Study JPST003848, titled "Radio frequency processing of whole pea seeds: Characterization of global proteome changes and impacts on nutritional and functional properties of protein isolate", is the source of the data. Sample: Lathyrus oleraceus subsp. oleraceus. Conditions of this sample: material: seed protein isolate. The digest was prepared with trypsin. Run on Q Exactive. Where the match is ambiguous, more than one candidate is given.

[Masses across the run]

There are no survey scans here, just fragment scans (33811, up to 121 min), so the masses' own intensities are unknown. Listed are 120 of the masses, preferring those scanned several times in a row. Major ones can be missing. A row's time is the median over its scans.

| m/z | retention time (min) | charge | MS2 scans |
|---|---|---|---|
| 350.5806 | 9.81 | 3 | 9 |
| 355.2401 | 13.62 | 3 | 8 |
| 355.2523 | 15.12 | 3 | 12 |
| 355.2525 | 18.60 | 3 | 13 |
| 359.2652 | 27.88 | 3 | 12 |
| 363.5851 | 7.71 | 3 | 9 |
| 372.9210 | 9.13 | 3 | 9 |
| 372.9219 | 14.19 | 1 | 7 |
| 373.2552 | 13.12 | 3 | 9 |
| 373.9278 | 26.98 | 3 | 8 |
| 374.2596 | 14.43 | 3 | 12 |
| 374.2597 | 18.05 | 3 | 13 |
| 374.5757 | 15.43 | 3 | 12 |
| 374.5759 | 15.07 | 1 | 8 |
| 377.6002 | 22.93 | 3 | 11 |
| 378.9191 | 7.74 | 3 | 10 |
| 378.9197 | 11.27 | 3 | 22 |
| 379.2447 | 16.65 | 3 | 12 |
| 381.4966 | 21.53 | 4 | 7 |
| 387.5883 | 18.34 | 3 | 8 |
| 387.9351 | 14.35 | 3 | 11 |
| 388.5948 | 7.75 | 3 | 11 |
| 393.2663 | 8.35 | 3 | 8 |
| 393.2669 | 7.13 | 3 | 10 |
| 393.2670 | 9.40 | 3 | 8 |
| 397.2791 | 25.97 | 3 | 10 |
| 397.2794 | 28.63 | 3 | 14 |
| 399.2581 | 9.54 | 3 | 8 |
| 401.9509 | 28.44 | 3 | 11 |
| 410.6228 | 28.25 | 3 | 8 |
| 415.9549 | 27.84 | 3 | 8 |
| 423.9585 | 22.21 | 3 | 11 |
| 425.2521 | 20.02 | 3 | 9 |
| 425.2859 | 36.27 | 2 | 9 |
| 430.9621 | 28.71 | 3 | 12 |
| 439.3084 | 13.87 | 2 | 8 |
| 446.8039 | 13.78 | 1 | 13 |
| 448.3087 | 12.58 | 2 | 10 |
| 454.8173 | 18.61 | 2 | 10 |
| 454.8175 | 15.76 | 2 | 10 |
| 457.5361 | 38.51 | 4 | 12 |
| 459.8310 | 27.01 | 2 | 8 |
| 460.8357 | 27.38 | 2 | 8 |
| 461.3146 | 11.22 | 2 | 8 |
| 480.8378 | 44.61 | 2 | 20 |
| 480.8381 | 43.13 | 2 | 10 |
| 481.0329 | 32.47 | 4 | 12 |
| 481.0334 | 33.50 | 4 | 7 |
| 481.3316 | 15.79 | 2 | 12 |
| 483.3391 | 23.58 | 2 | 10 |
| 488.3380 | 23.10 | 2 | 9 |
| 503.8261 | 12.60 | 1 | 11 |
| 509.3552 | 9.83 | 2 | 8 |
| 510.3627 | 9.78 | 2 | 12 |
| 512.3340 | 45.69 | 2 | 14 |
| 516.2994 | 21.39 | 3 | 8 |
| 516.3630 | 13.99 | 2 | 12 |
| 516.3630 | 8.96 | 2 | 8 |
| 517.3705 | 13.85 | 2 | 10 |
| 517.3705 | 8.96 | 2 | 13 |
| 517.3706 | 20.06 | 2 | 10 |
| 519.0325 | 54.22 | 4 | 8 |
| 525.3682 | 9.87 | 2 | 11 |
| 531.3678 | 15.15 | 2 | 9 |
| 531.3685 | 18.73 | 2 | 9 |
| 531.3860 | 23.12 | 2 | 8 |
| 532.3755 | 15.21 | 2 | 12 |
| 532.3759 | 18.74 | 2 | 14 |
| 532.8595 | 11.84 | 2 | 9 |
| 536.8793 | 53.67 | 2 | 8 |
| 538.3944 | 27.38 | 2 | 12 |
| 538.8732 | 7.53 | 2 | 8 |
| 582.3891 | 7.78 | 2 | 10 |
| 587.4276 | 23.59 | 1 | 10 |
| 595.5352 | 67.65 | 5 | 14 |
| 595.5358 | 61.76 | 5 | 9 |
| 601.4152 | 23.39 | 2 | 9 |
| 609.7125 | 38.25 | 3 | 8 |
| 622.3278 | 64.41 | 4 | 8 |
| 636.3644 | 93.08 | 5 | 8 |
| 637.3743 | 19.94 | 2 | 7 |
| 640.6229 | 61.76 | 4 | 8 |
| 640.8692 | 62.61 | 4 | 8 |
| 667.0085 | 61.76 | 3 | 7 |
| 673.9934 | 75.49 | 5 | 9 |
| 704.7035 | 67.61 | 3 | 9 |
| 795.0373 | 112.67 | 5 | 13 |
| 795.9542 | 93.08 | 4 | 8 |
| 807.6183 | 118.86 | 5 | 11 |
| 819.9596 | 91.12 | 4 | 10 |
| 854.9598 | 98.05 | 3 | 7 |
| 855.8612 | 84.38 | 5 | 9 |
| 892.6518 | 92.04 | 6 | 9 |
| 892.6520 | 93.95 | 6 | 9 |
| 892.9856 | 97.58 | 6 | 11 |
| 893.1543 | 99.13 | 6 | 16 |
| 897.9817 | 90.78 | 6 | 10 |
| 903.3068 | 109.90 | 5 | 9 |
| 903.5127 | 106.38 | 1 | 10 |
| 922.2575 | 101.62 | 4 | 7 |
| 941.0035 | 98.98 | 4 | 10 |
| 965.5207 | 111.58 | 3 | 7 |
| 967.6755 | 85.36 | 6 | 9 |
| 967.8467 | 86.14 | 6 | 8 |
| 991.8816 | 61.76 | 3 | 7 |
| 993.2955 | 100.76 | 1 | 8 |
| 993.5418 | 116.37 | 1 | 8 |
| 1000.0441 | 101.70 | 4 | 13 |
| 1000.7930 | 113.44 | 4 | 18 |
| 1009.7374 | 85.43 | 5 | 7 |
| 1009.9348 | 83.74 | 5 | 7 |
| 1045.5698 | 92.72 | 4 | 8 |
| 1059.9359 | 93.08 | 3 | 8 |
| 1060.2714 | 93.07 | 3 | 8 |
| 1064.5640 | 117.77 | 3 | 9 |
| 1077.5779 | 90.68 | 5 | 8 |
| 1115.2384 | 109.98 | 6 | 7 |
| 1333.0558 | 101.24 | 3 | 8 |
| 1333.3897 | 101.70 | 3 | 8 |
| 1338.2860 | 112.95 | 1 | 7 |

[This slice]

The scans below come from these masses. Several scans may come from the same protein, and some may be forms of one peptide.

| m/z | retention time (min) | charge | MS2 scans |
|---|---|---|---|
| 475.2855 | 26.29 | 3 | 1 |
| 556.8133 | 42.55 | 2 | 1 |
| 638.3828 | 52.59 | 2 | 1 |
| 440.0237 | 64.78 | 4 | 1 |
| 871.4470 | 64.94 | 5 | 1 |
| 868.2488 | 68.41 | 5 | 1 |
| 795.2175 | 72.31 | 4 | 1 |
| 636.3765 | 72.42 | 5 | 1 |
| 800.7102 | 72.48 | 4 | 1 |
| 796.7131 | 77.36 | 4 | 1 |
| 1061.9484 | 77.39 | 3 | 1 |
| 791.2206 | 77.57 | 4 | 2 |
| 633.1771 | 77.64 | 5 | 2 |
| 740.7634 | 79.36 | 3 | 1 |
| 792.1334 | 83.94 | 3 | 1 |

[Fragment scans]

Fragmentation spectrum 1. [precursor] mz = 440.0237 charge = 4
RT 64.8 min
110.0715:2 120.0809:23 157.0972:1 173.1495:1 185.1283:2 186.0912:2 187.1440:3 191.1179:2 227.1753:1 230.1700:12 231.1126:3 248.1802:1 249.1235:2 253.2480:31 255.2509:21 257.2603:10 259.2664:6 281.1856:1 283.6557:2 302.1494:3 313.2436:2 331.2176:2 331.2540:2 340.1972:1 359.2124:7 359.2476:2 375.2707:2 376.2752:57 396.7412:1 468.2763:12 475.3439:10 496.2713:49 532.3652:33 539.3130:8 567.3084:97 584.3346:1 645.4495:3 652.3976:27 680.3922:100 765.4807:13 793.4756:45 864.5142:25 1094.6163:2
Leading candidate: (tmt)-EHALLAFTLGVK(tmt) (0.99)
Source protein: Elongation factor 1-alpha (KIW84_012118, A0A9D5BGT4)
Assignments: imm(H) at 110.0715; imm(F) at 120.0809; int(GV) at 157.0972; int(AL) at 185.1283; int(LL) at 227.1753; whole tag at 230.1700; int(FT-H2O) at 231.1126; int(FT) at 249.1235; a1 at 331.2176; b1 at 359.2124; y1-NH3 at 359.2476; y1 at 376.2752; a2 at 468.2763; y2 at 475.3439; b2 at 496.2713; y3 at 532.3652; a3 at 539.3130; b3 at 567.3084; y4 at 645.4495; a4 at 652.3976; b4 at 680.3922; a5 at 765.4807; b5 at 793.4756; b6 at 864.5142; b8-H2O at 1094.6163

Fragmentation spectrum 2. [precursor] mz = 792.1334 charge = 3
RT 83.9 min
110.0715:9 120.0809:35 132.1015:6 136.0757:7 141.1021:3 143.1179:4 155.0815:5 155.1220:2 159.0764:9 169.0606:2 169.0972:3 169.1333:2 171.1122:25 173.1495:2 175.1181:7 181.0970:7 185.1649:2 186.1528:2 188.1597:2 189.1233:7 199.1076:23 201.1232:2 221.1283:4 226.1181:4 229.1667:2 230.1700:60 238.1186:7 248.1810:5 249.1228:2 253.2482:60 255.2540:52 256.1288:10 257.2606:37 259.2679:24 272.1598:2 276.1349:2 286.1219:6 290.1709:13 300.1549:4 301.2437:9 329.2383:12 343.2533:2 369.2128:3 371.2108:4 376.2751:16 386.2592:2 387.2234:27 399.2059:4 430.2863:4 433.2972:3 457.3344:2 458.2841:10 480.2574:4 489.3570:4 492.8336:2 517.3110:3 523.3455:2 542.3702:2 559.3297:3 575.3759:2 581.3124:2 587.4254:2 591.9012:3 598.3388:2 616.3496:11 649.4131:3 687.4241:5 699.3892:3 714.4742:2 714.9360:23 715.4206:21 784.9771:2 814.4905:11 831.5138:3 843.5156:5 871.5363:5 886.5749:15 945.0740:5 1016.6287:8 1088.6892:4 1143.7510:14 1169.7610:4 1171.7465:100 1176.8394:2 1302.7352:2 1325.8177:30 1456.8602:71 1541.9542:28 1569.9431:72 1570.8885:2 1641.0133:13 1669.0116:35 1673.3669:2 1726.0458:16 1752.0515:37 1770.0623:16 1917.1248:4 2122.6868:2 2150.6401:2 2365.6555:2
Leading candidate: (tmt)-VETGVVK(tmt)PGMLVTFAPTGL (0.99)
Source protein: Elongation factor 1-alpha (KIW84_012118, A0A9D5BGT4)
Assignments: imm(F) at 120.0809; y1 at 132.1015; int(AP-CO) at 141.1021; int(PG) at 155.0815; int(TG) at 159.0764; int(AP) at 169.0972; y2-H2O at 171.1122; int(PT-H2O) at 181.0970; y2 at 189.1233; int(PT) at 199.1076; int(VT) at 201.1232; int(TF-CO) at 221.1283; whole tag at 230.1700; int(PTG-H2O) at 238.1186; int(TF) at 249.1228; int(PTG) at 256.1288; y3-H2O at 272.1598; int(PGM) at 286.1219; y3 at 290.1709; a1 at 301.2437; b1 at 329.2383; y4-H2O at 369.2128; y4 at 387.2234; int(PGML) at 399.2059; a2 at 430.2863; int(VK(tmt)) at 457.3344; b2 at 458.2841; b3 at 559.3297; b4-H2O at 598.3388; b4 at 616.3496; a5 at 687.4241; b5 at 715.4206; b6 at 814.4905; a7 at 1143.7510; b7 at 1171.7465; b9 at 1325.8177; b10 at 1456.8602; a11 at 1541.9542; b11 at 1569.9431; a12 at 1641.0133; b12 at 1669.0116; b13-H2O at 1752.0515; b13 at 1770.0623; b14 at 1917.1248

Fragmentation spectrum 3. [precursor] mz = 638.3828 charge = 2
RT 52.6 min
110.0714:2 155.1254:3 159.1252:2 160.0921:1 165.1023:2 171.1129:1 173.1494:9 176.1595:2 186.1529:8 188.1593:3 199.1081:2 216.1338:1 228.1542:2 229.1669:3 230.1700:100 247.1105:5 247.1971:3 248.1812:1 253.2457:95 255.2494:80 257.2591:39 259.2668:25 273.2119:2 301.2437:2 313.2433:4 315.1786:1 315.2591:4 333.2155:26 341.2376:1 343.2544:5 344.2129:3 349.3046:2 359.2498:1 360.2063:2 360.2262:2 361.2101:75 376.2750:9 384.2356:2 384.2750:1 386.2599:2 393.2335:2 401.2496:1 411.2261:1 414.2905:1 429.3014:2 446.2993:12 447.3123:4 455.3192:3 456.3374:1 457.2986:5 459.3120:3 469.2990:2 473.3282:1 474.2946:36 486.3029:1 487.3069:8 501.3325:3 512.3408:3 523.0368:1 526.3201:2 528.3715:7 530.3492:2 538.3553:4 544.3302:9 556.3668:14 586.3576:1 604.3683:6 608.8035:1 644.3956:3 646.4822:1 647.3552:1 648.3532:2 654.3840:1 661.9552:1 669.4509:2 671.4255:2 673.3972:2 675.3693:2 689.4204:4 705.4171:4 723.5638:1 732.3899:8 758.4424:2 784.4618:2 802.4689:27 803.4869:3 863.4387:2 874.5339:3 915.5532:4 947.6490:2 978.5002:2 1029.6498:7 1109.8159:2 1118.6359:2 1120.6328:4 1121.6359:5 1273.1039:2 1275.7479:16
Leading candidate: (tmt)-MIPTK(tmt)PM (0.95)
Source protein: Elongation factor 1-alpha (KIW84_012118, A0A9D5BGT4)
Assignments: whole tag at 230.1700; y2 at 247.1105; a1 at 333.2155; b1 at 361.2101; a2 at 446.2993; b2 at 474.2946; int(PTK(tmt)-H2O) at 538.3553; int(PTK(tmt)) at 556.3668; y3-H2O at 586.3576; y3 at 604.3683; b4-H2O at 654.3840; int(IPTK(tmt)) at 669.4509; y4 at 705.4171; y5-H2O at 784.4618; y5 at 802.4689; y6 at 915.5532; b5 at 1029.6498; prec at 1275.7479

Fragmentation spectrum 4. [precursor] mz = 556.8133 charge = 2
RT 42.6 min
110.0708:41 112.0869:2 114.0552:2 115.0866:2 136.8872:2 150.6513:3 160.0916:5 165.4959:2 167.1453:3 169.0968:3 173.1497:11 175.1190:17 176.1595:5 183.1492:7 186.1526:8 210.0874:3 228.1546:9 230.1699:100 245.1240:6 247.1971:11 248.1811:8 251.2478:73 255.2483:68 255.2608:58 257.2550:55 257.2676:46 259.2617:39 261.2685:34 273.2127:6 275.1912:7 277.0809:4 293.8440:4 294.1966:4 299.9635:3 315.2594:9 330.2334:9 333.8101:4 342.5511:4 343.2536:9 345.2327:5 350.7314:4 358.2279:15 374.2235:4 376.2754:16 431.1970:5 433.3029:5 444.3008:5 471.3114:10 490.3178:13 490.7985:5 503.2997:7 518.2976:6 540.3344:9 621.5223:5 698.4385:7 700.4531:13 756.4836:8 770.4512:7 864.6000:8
Leading candidate: no reliable match

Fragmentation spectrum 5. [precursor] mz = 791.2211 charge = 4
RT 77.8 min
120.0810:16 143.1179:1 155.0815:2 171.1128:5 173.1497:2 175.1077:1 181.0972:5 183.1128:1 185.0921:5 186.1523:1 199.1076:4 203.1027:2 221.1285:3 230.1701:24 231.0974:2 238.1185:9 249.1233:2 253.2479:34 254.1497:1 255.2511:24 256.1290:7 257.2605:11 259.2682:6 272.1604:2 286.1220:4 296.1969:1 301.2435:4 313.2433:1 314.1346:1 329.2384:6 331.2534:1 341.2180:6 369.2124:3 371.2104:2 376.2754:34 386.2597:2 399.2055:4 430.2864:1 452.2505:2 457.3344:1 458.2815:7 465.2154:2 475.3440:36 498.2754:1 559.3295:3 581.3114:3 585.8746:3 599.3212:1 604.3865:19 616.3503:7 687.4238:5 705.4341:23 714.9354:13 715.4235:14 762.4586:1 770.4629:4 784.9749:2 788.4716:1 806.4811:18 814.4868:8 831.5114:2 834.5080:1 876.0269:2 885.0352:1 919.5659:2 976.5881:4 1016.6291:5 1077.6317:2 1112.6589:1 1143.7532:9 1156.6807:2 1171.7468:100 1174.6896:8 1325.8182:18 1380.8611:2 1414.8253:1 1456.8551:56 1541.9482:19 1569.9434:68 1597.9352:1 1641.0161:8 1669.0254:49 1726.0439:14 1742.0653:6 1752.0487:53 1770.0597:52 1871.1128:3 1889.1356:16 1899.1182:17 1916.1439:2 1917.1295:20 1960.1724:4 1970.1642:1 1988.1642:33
Against scan 2, the neutral mass is about 787.48 Da heavier. Recurring here: scan 2's b6, b7, b9, b10, b11, b12, b13 and b14. Shifted by that mass: scan 2's y1 to 919.5659 (y6 here), y2 to 976.5881 (y7 here), y3 to 1077.6317 (y8 here), y4 to 1174.6896 (y9 here).
Leading candidate: (tmt)-VETGVVK(tmt)PGMLVTFAPTGLTTEVK(tmt) (0.99)
Source protein: Elongation factor 1-alpha (KIW84_012118, A0A9D5BGT4)
Assignments: imm(F) at 120.0810; int(GL-CO) at 143.1179; int(PG) at 155.0815; int(GL) at 171.1128; int(TT-CO) at 175.1077; int(PT-H2O) at 181.0972; int(TT-H2O) at 185.0921; int(PT) at 199.1076; int(TT) at 203.1027; int(TF-CO) at 221.1285; whole tag at 230.1701; int(ET) at 231.0974; int(PTG-H2O) at 238.1185; int(TF) at 249.1233; int(TGL-H2O) at 254.1497; int(PTG) at 256.1290; int(TGL) at 272.1604; int(PGM) at 286.1220; a1 at 301.2435; b1 at 329.2384; int(PTGL) at 369.2124; y1 at 376.2754; int(PGML) at 399.2055; a2 at 430.2864; y2-H2O at 457.3344; b2 at 458.2815; y2 at 475.3440; int(PGMLV) at 498.2754; b3 at 559.3295; int(PGMLVT) at 599.3212; y3 at 604.3865; b4 at 616.3503; y4-H2O at 687.4238; y4 at 705.4341; b5 at 715.4235; y5-H2O at 788.4716; y5 at 806.4811; b6 at 814.4868; y6 at 919.5659; y7 at 976.5881; y8 at 1077.6317; a7 at 1143.7532; y9-H2O at 1156.6807; b7 at 1171.7468; y9 at 1174.6896; b9 at 1325.8182; b10 at 1456.8551; a11 at 1541.9482; b11 at 1569.9434; a12 at 1641.0161; b12 at 1669.0254; a13 at 1742.0653; b13-H2O at 1752.0487; b13 at 1770.0597; a14 at 1889.1356; b14-H2O at 1899.1182; b14 at 1917.1295; a15 at 1960.1724; b15-H2O at 1970.1642; b15 at 1988.1642

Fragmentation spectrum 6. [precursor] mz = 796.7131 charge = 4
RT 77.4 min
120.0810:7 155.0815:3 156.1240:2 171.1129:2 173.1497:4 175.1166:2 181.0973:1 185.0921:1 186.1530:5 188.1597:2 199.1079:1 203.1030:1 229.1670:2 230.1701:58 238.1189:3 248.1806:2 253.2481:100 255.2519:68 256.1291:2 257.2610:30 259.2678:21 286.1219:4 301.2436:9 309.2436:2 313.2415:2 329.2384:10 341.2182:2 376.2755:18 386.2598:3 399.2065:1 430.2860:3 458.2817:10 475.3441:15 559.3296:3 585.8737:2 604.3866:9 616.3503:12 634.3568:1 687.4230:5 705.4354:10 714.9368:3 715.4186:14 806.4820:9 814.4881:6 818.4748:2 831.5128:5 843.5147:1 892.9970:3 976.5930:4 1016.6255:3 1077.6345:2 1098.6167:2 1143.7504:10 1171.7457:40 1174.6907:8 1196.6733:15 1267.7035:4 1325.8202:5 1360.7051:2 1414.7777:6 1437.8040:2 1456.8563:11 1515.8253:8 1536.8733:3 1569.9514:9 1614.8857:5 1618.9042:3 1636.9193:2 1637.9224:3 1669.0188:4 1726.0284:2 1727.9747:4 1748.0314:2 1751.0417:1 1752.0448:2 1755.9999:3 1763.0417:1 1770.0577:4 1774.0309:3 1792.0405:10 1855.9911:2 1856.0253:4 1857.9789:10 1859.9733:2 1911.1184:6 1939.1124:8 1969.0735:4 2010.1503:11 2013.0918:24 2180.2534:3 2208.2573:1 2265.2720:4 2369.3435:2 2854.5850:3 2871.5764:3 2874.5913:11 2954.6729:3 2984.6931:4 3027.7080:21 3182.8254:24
Leading candidate: unknown

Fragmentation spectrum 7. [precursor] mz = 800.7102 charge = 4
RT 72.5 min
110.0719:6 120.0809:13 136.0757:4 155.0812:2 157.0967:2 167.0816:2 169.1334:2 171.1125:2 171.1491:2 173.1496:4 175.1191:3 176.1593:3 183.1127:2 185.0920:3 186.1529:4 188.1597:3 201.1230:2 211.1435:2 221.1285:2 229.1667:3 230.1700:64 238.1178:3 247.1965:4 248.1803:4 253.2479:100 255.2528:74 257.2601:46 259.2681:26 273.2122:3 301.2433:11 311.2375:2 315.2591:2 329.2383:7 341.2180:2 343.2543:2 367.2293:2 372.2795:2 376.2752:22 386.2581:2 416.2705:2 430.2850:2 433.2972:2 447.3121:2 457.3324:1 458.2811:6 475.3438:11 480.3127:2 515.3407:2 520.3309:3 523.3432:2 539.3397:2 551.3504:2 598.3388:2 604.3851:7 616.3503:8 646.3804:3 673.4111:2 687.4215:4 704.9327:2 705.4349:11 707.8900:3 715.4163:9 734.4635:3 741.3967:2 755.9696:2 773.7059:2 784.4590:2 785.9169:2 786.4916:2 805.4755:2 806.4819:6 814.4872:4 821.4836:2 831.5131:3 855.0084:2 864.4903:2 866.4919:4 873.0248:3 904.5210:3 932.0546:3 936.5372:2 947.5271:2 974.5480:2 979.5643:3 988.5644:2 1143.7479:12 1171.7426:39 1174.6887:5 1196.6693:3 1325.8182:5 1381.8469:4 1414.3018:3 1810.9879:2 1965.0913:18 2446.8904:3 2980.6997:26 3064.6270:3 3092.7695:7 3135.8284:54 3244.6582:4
Leading candidate: unassigned

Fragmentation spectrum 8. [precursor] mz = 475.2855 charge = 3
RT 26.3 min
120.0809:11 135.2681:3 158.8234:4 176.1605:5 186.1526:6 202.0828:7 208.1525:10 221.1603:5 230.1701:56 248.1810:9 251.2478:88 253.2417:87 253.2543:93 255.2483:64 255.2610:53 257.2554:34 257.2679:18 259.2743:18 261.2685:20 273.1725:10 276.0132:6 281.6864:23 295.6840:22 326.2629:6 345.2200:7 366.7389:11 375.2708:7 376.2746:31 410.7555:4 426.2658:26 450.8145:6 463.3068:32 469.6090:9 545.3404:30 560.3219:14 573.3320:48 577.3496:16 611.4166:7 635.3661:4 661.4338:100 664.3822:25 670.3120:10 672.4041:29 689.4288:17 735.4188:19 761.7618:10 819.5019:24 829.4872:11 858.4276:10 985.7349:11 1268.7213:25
Leading candidate: (tmt)-RGFVASNSK(tmt) (0.99)
Source protein: Elongation factor 1-alpha (KIW84_012118, A0A9D5BGT4)
Assignments: imm(F) at 120.0809; whole tag at 230.1701; b3^2 at 295.6840; b4^2 at 345.2200; y1 at 376.2746; b2-NH3 at 426.2658; y2 at 463.3068; prec-NH3^3 at 469.6090; y3-NH3 at 560.3219; b3-NH3 at 573.3320; y3 at 577.3496; a4 at 661.4338; y4 at 664.3822; b4-NH3 at 672.4041; b4 at 689.4288; y5 at 735.4188; b6-H2O at 829.4872

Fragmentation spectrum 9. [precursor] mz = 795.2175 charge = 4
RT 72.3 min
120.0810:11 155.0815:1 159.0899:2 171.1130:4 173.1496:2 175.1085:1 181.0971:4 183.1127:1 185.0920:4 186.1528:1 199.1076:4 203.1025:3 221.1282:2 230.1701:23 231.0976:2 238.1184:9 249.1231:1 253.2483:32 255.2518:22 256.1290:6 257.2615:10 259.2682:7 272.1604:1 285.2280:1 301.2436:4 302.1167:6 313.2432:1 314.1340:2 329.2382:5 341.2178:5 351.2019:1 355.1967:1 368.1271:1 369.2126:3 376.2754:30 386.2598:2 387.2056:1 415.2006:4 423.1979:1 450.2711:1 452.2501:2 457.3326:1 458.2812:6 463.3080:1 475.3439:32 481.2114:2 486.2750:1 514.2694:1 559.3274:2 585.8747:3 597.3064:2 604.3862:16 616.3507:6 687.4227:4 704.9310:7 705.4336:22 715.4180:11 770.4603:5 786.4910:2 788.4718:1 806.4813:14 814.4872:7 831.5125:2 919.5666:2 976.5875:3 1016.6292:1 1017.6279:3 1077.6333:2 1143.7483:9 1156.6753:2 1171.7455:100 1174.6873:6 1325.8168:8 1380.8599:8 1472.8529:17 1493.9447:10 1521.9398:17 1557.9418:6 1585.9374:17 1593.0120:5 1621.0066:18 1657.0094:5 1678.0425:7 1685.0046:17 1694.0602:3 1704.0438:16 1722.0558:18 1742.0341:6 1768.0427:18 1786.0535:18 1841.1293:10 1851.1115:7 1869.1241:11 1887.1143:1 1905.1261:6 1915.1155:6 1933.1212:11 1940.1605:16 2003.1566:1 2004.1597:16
Against scan 5, this peptide measures about 15.99 Da heavier. Recurring here: that scan's y2, y3, y4, y5, y6, y7, y8 and y9. Shifted by that mass: that scan's b10 to 1472.8529, b11 to 1585.9374, b12 to 1685.0046, b13 to 1786.0535, b14 to 1933.1212.
Leading candidate: (tmt)-VETGVVK(tmt)PGM(ox)LVTFAPTGLTTEVK(tmt) (0.99)
Source protein: Elongation factor 1-alpha (KIW84_012118, A0A9D5BGT4)
Assignments: imm(F) at 120.0810; int(PG) at 155.0815; int(GL) at 171.1130; int(TT-CO) at 175.1085; int(PT-H2O) at 181.0971; int(TT-H2O) at 185.0920; int(PT) at 199.1076; int(TT) at 203.1025; int(TF-CO) at 221.1282; whole tag at 230.1701; int(ET) at 231.0976; int(PTG-H2O) at 238.1184; int(TF) at 249.1231; int(PTG) at 256.1290; int(TGL) at 272.1604; a1 at 301.2436; int(PGM(ox)) at 302.1167; b1 at 329.2382; int(PTGL) at 369.2126; y1 at 376.2754; int(PGM(ox)L) at 415.2006; y2-H2O at 457.3326; b2 at 458.2812; y2 at 475.3439; int(PGM(ox)LV) at 514.2694; b3 at 559.3274; y3 at 604.3862; b4 at 616.3507; y4-H2O at 687.4227; y4 at 705.4336; b5 at 715.4180; a6 at 786.4910; y5-H2O at 788.4718; y5 at 806.4813; b6 at 814.4872; y6 at 919.5666; y7 at 976.5875; y8 at 1077.6333; a7 at 1143.7483; y9-H2O at 1156.6753; b7 at 1171.7455; y9 at 1174.6873; b9 at 1325.8168; b10 at 1472.8529; b11-CH4SO at 1521.9398; a11 at 1557.9418; b11 at 1585.9374; b12-CH4SO at 1621.0066; a12 at 1657.0094; b12 at 1685.0046; b13-CH4SO at 1722.0558; b13-H2O at 1768.0427; b13 at 1786.0535; b14-CH4SO at 1869.1241; a14 at 1905.1261; b14-H2O at 1915.1155; b14 at 1933.1212; b15-CH4SO at 1940.1605; b15 at 2004.1597

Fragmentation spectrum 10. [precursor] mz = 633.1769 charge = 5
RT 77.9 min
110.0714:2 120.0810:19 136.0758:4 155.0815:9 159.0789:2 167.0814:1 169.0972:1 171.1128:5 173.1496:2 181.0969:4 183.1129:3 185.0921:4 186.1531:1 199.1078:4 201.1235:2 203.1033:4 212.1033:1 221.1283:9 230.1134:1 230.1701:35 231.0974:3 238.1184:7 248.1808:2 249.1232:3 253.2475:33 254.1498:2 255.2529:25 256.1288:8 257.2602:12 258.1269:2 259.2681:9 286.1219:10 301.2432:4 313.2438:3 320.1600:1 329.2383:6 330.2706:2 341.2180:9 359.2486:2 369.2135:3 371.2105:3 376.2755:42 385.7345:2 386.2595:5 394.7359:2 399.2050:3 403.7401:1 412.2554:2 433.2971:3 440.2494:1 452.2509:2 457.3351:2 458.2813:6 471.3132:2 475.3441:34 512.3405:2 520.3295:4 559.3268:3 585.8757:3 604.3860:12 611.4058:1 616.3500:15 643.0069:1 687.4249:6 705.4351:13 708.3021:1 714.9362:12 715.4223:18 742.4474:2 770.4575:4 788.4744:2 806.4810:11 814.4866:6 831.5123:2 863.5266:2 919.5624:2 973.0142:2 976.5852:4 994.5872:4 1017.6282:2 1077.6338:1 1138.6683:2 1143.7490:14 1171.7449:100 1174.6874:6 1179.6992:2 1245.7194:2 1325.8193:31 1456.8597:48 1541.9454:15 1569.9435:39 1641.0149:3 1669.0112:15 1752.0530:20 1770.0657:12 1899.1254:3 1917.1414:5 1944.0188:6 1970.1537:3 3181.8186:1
The same neutral mass as scan 5, in a different charge state and at about the same time. Recurring here: that scan's y2, y3, y4, y5, y6, y7, y8 and y9.
Leading candidate: (tmt)-VETGVVK(tmt)PGMLVTFAPTGLTTEVK(tmt) (0.99)
Source protein: Elongation factor 1-alpha (KIW84_012118, A0A9D5BGT4)
Assignments: imm(F) at 120.0810; int(PG) at 155.0815; int(AP) at 169.0972; int(GL) at 171.1128; int(PT-H2O) at 181.0969; int(VT-H2O) at 183.1129; int(TT-H2O) at 185.0921; int(PT) at 199.1078; int(VT) at 201.1235; int(TT) at 203.1033; int(TF-CO) at 221.1283; whole tag at 230.1701; int(ET) at 231.0974; int(PTG-H2O) at 238.1184; int(TF) at 249.1232; int(PTG) at 256.1288; int(PGM) at 286.1219; a1 at 301.2432; int(TFA) at 320.1600; b1 at 329.2383; y1-NH3 at 359.2486; int(PTGL) at 369.2135; y1 at 376.2755; y5-H2O^2 at 394.7359; int(PGML) at 399.2050; y5^2 at 403.7401; y2-H2O at 457.3351; b2 at 458.2813; y2 at 475.3441; int(K(tmt)PG) at 512.3405; b3 at 559.3268; y3 at 604.3860; int(VK(tmt)PG) at 611.4058; b4 at 616.3500; y4-H2O at 687.4249; y4 at 705.4351; b5 at 715.4223; y5-H2O at 788.4744; y5 at 806.4810; b6 at 814.4866; y6 at 919.5624; y7 at 976.5852; b15^2 at 994.5872; y8 at 1077.6338; a7 at 1143.7490; b7 at 1171.7449; y9 at 1174.6874; y10 at 1245.7194; b9 at 1325.8193; b10 at 1456.8597; a11 at 1541.9454; b11 at 1569.9435; a12 at 1641.0149; b12 at 1669.0112; b13-H2O at 1752.0530; b13 at 1770.0657; b14-H2O at 1899.1254; b14 at 1917.1414; b15-H2O at 1970.1537

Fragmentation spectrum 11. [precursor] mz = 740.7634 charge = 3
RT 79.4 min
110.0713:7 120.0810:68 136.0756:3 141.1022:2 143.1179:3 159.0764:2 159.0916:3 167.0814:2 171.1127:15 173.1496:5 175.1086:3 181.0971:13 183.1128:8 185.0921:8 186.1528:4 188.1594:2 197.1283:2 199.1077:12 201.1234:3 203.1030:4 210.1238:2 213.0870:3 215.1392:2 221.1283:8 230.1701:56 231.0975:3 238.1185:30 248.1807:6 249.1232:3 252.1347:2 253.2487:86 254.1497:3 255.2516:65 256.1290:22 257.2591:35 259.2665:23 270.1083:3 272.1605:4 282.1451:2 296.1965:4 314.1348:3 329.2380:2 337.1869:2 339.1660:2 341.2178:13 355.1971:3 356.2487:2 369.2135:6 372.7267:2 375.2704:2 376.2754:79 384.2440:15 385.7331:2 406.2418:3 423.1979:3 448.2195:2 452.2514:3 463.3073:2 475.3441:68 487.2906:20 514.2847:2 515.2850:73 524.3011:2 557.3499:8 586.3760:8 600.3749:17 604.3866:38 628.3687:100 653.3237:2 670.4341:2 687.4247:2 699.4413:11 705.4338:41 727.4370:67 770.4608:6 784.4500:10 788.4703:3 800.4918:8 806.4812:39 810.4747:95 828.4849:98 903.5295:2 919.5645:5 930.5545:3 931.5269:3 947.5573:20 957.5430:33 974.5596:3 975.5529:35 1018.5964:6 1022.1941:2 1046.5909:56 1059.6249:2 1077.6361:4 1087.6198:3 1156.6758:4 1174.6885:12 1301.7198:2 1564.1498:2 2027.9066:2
Against scan 10, this peptide measures about 941.58 Da lighter. The peaks in common include that scan's y1, y2, y3, y4, y5, y6, y8 and y9. Moved by the same mass: scan 10's b9 to 384.2440 (b2 here), b10 to 515.2850 (b3 here), b11 to 628.3687 (b4 here), b12 to 727.4370 (b5 here), b13 to 828.4849 (b6 here).
Leading candidate: (tmt)-PGMLVTFAPTGLTTEVK(tmt) (0.99)
Source protein: Elongation factor 1-alpha (KIW84_012118, A0A9D5BGT4)
Assignments: imm(F) at 120.0810; int(GL-CO) at 143.1179; int(TG) at 159.0764; int(GL) at 171.1127; int(TT-CO) at 175.1086; int(PT-H2O) at 181.0971; int(VT-H2O) at 183.1128; int(TT-H2O) at 185.0921; int(LT-H2O) at 197.1283; int(PT) at 199.1077; int(VT) at 201.1234; int(TT) at 203.1030; int(TE-H2O) at 213.0870; int(LT) at 215.1392; int(TF-CO) at 221.1283; whole tag at 230.1701; int(TE) at 231.0975; int(PTG-H2O) at 238.1185; int(TF) at 249.1232; int(TGL-H2O) at 254.1497; int(PTG) at 256.1290; int(TGL) at 272.1605; a2 at 356.2487; int(PTGL) at 369.2135; y1 at 376.2754; b2 at 384.2440; y2 at 475.3441; a3 at 487.2906; b3 at 515.2850; y3-H2O at 586.3760; a4 at 600.3749; y3 at 604.3866; b4 at 628.3687; y4-H2O at 687.4247; a5 at 699.4413; y4 at 705.4338; b5 at 727.4370; y5-H2O at 788.4703; a6 at 800.4918; y5 at 806.4812; b6-H2O at 810.4747; b6 at 828.4849; y6 at 919.5645; a7 at 947.5573; b7-H2O at 957.5430; b7 at 975.5529; a8 at 1018.5964; b8 at 1046.5909; y8-H2O at 1059.6249; y8 at 1077.6361; y9-H2O at 1156.6758; y9 at 1174.6885; b11 at 1301.7198

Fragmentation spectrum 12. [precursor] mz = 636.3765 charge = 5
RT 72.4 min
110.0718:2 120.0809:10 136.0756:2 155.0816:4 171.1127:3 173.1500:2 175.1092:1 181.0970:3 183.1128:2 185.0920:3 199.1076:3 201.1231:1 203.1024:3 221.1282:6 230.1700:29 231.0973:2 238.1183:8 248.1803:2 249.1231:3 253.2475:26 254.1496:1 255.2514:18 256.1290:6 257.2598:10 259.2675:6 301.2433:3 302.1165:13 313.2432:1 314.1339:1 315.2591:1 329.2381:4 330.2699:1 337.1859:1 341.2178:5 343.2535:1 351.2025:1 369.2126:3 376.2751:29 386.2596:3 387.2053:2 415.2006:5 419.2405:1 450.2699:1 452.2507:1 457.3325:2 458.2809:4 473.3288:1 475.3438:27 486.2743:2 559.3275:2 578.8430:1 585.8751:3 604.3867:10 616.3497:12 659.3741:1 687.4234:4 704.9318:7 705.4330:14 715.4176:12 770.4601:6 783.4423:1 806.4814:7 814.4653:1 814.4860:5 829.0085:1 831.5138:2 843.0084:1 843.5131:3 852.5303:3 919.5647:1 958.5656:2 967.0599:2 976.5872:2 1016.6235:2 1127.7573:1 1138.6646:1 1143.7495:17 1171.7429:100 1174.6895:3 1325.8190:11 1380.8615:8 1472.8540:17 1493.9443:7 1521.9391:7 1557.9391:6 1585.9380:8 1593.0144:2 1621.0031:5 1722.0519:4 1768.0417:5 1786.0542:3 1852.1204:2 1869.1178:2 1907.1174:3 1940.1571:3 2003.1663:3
Same neutral mass as scan 9, at another charge and at about the same time. The peaks in common include that scan's y1, y2, y3, y4, y5, y6, y7 and y9.
Leading candidate: (tmt)-VETGVVK(tmt)PGM(ox)LVTFAPTGLTTEVK(tmt) (0.99)
Source protein: Elongation factor 1-alpha (KIW84_012118, A0A9D5BGT4)
Assignments: imm(F) at 120.0809; int(PG) at 155.0816; int(GL) at 171.1127; int(TT-CO) at 175.1092; int(PT-H2O) at 181.0970; int(VT-H2O) at 183.1128; int(TT-H2O) at 185.0920; int(PT) at 199.1076; int(VT) at 201.1231; int(TT) at 203.1024; int(TF-CO) at 221.1282; whole tag at 230.1700; int(ET) at 231.0973; int(PTG-H2O) at 238.1183; int(TF) at 249.1231; int(PTG) at 256.1290; a1 at 301.2433; int(PGM(ox)) at 302.1165; b1 at 329.2381; int(PTGL) at 369.2126; y1 at 376.2751; int(PGM(ox)L) at 415.2006; y2-H2O at 457.3325; b2 at 458.2809; y2 at 475.3438; b3 at 559.3275; y9-H2O^2 at 578.8430; y3 at 604.3867; b4 at 616.3497; int(K(tmt)PGM(ox)) at 659.3741; y4-H2O at 687.4234; y4 at 705.4330; b5 at 715.4176; y5 at 806.4814; b6 at 814.4860; b12^2 at 843.0084; y6 at 919.5647; b14^2 at 967.0599; y7 at 976.5872; a7 at 1143.7495; b7 at 1171.7429; y9 at 1174.6895; b9 at 1325.8190; b10 at 1472.8540; b11-CH4SO at 1521.9391; a11 at 1557.9391; b11 at 1585.9380; b12-CH4SO at 1621.0031; b13-CH4SO at 1722.0519; b13-H2O at 1768.0417; b13 at 1786.0542; b14-CH4SO at 1869.1178; b15-CH4SO at 1940.1571

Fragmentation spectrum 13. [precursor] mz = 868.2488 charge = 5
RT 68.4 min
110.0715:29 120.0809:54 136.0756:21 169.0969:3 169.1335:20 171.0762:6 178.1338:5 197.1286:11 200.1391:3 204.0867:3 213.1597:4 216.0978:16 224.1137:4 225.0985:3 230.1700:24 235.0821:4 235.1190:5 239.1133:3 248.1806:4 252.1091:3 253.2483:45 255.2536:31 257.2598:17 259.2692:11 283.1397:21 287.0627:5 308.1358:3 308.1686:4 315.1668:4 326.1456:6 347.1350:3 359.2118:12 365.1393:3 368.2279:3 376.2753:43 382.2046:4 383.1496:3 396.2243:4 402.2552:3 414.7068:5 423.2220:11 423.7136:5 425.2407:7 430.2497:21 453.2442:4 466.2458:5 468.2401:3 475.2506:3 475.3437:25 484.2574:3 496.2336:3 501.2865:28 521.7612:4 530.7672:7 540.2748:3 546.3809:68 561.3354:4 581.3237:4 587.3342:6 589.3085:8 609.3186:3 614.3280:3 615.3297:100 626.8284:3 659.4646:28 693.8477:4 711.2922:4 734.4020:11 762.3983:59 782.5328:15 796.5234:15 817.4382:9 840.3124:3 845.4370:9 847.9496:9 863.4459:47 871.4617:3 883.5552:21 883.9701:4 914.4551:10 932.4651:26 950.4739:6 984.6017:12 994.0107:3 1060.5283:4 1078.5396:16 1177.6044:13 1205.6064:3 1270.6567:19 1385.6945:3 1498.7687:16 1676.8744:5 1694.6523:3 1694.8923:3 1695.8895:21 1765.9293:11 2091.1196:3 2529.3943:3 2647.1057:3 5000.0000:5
Leading candidate: [+229.1629]-EAANFTSQVIIMNHPGQIGNGYAPVLDC[+45.9877]HTSHIAVK[+229.1629] (0.90)
Source protein: Elongation factor 1-alpha (KIW84_012118, A0A9D5BGT4)
Assignments: imm(H) at 110.0715; imm(F) at 120.0809; imm(Y) at 136.0756; int(AP) at 169.0969; int(PV-CO) at 169.1335; int(PV) at 197.1286; int(VI) at 213.1597; int(SQ) at 216.0978; int(NH-CO) at 224.1137; int(SH) at 225.0985; whole tag at 230.1700; int(HP) at 235.1190; int(HT) at 239.1133; int(NH) at 252.1091; int(PGQ) at 283.1397; int(C[+45.9877]H) at 287.0627; int(HTS-H2O) at 308.1358; int(SQV) at 315.1668; int(HTS) at 326.1456; b1 at 359.2118; y1 at 376.2753; int(MNH) at 383.1496; int(PGQI) at 396.2243; a2 at 402.2552; int(PVLD) at 425.2407; b2 at 430.2497; int(PGQIG) at 453.2442; y2 at 475.3437; int(IMNH) at 496.2336; b3 at 501.2865; y3 at 546.3809; y8^2 at 561.3354; a4 at 587.3342; y14^3 at 589.3085; b4 at 615.3297; y9-H2O^2 at 626.8284; y4 at 659.4646; int(PVLDC[+45.9877]H) at 711.2922; a5 at 734.4020; b5 at 762.3983; y5 at 796.5234; b6-H2O at 845.4370; y13^2 at 847.9496; b6 at 863.4459; y6 at 883.5552; b7-H2O at 932.4651; b7 at 950.4739; y7 at 984.6017; b8-H2O at 1060.5283; b8 at 1078.5396; b9 at 1177.6044; y9 at 1270.6567; y10 at 1385.6945; y11 at 1498.7687; y13-H2O at 1676.8744; y13 at 1694.8923; y14 at 1765.9293

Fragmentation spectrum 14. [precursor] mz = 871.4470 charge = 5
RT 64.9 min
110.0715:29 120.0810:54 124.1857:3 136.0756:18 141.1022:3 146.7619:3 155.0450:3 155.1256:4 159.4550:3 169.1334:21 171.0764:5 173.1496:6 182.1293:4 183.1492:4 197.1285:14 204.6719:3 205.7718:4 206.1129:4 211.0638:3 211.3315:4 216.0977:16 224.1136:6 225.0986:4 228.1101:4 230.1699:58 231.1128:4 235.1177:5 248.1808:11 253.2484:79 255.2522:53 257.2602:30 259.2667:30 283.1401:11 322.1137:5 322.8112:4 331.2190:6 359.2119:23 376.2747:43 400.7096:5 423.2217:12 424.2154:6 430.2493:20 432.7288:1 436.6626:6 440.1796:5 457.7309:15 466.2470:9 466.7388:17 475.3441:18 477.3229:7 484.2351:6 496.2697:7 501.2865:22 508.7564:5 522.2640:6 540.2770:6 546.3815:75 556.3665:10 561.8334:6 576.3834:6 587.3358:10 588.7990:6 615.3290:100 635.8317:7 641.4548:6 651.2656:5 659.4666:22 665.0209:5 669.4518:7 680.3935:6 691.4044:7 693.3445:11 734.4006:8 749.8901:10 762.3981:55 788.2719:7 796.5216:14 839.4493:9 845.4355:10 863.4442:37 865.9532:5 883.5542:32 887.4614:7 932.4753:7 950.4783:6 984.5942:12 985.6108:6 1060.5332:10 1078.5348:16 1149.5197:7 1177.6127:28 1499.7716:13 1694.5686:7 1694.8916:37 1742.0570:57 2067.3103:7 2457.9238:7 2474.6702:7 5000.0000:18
Against scan 13, this peptide measures about 15.99 Da heavier. The peaks in common include scan 13's y1, y2, y3, y4, y5, y6, y7 and y13.
Leading candidate: [+229.1629]-EAANFTSQVIIM[+15.9949]NHPGQIGNGYAPVLDC[+45.9877]HTSHIAVK[+229.1629] (0.90)
Source protein: Elongation factor 1-alpha (KIW84_012118, A0A9D5BGT4)
Assignments: imm(H) at 110.0715; imm(F) at 120.0810; imm(Y) at 136.0756; int(PV-CO) at 169.1334; int(PV) at 197.1285; int(SQ) at 216.0977; int(SH) at 225.0986; whole tag at 230.1699; int(HP) at 235.1177; int(PGQ) at 283.1401; a1 at 331.2190; b1 at 359.2119; y1 at 376.2747; b2 at 430.2493; y2 at 475.3441; b3 at 501.2865; y3 at 546.3815; a4 at 587.3358; b4 at 615.3290; y9^2 at 635.8317; y4-H2O at 641.4548; y4 at 659.4666; y10^2 at 693.3445; a5 at 734.4006; y11^2 at 749.8901; b5 at 762.3981; y5 at 796.5216; b6-H2O at 845.4355; b6 at 863.4442; y6 at 883.5542; b7 at 950.4783; y7 at 984.5942; b8-H2O at 1060.5332; b8 at 1078.5348; b9 at 1177.6127; y13 at 1694.8916

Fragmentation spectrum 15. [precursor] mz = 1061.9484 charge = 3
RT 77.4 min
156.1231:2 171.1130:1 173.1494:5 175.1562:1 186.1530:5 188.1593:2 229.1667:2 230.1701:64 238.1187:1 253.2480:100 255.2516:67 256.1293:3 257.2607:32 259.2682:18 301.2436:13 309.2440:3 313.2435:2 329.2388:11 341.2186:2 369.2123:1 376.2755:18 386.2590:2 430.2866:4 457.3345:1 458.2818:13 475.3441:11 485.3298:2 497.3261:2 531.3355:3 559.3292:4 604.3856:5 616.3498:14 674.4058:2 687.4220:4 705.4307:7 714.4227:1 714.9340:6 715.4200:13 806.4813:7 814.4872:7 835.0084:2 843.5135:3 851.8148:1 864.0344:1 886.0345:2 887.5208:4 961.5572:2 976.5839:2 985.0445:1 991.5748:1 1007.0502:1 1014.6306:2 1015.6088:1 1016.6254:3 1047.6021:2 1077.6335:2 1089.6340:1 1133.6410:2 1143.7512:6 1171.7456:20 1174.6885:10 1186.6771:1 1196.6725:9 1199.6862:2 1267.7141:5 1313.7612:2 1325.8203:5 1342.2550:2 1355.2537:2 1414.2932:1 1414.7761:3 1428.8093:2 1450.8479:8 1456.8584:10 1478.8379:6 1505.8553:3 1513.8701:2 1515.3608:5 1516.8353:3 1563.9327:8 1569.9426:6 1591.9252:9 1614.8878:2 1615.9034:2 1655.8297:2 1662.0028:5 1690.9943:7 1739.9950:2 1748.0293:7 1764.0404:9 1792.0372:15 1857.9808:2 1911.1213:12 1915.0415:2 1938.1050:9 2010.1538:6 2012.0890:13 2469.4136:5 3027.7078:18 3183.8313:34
Leading candidate: no confident match

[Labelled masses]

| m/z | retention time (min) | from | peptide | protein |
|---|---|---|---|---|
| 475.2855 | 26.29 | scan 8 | (tmt)-RGFVASNSK(tmt) | Elongation factor 1-alpha (A0A9D5BGT4) |
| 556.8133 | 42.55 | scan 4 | unassigned | - |
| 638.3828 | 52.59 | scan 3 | (tmt)-MIPTK(tmt)PM | Elongation factor 1-alpha (A0A9D5BGT4) |
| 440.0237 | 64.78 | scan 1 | (tmt)-EHALLAFTLGVK(tmt) | Elongation factor 1-alpha (A0A9D5BGT4) |
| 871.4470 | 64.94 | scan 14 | [+229.1629]-EAANFTSQVIIM[+15.9949]NHPGQIGNGYAPVLDC[+45.9877]HTSHIAVK[+229.1629] | Elongation factor 1-alpha (A0A9D5BGT4) |
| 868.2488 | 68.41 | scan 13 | [+229.1629]-EAANFTSQVIIMNHPGQIGNGYAPVLDC[+45.9877]HTSHIAVK[+229.1629] | Elongation factor 1-alpha (A0A9D5BGT4) |
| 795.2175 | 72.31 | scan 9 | (tmt)-VETGVVK(tmt)PGM(ox)LVTFAPTGLTTEVK(tmt) | Elongation factor 1-alpha (A0A9D5BGT4) |
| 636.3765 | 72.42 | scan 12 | (tmt)-VETGVVK(tmt)PGM(ox)LVTFAPTGLTTEVK(tmt) | Elongation factor 1-alpha (A0A9D5BGT4) |
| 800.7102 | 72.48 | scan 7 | unassigned | - |
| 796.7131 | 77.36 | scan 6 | unassigned | - |
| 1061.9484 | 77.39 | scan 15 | unassigned | - |
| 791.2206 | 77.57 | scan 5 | (tmt)-VETGVVK(tmt)PGMLVTFAPTGLTTEVK(tmt) | Elongation factor 1-alpha (A0A9D5BGT4) |
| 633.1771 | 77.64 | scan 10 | (tmt)-VETGVVK(tmt)PGMLVTFAPTGLTTEVK(tmt) | Elongation factor 1-alpha (A0A9D5BGT4) |
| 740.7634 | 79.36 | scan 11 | (tmt)-PGMLVTFAPTGLTTEVK(tmt) | Elongation factor 1-alpha (A0A9D5BGT4) |
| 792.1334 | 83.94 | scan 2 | (tmt)-VETGVVK(tmt)PGMLVTFAPTGL | Elongation factor 1-alpha (A0A9D5BGT4) |

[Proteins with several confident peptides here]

- Scans 1, 2, 3, 5, 8, 9, 10, 11, 12, 13 and 14: 7 peptides of Elongation factor 1-alpha (KIW84_012118, A0A9D5BGT4). These scans cover residues 135-146, 255-278, 310-318, 324-359 and 392-398 of its 447 residues.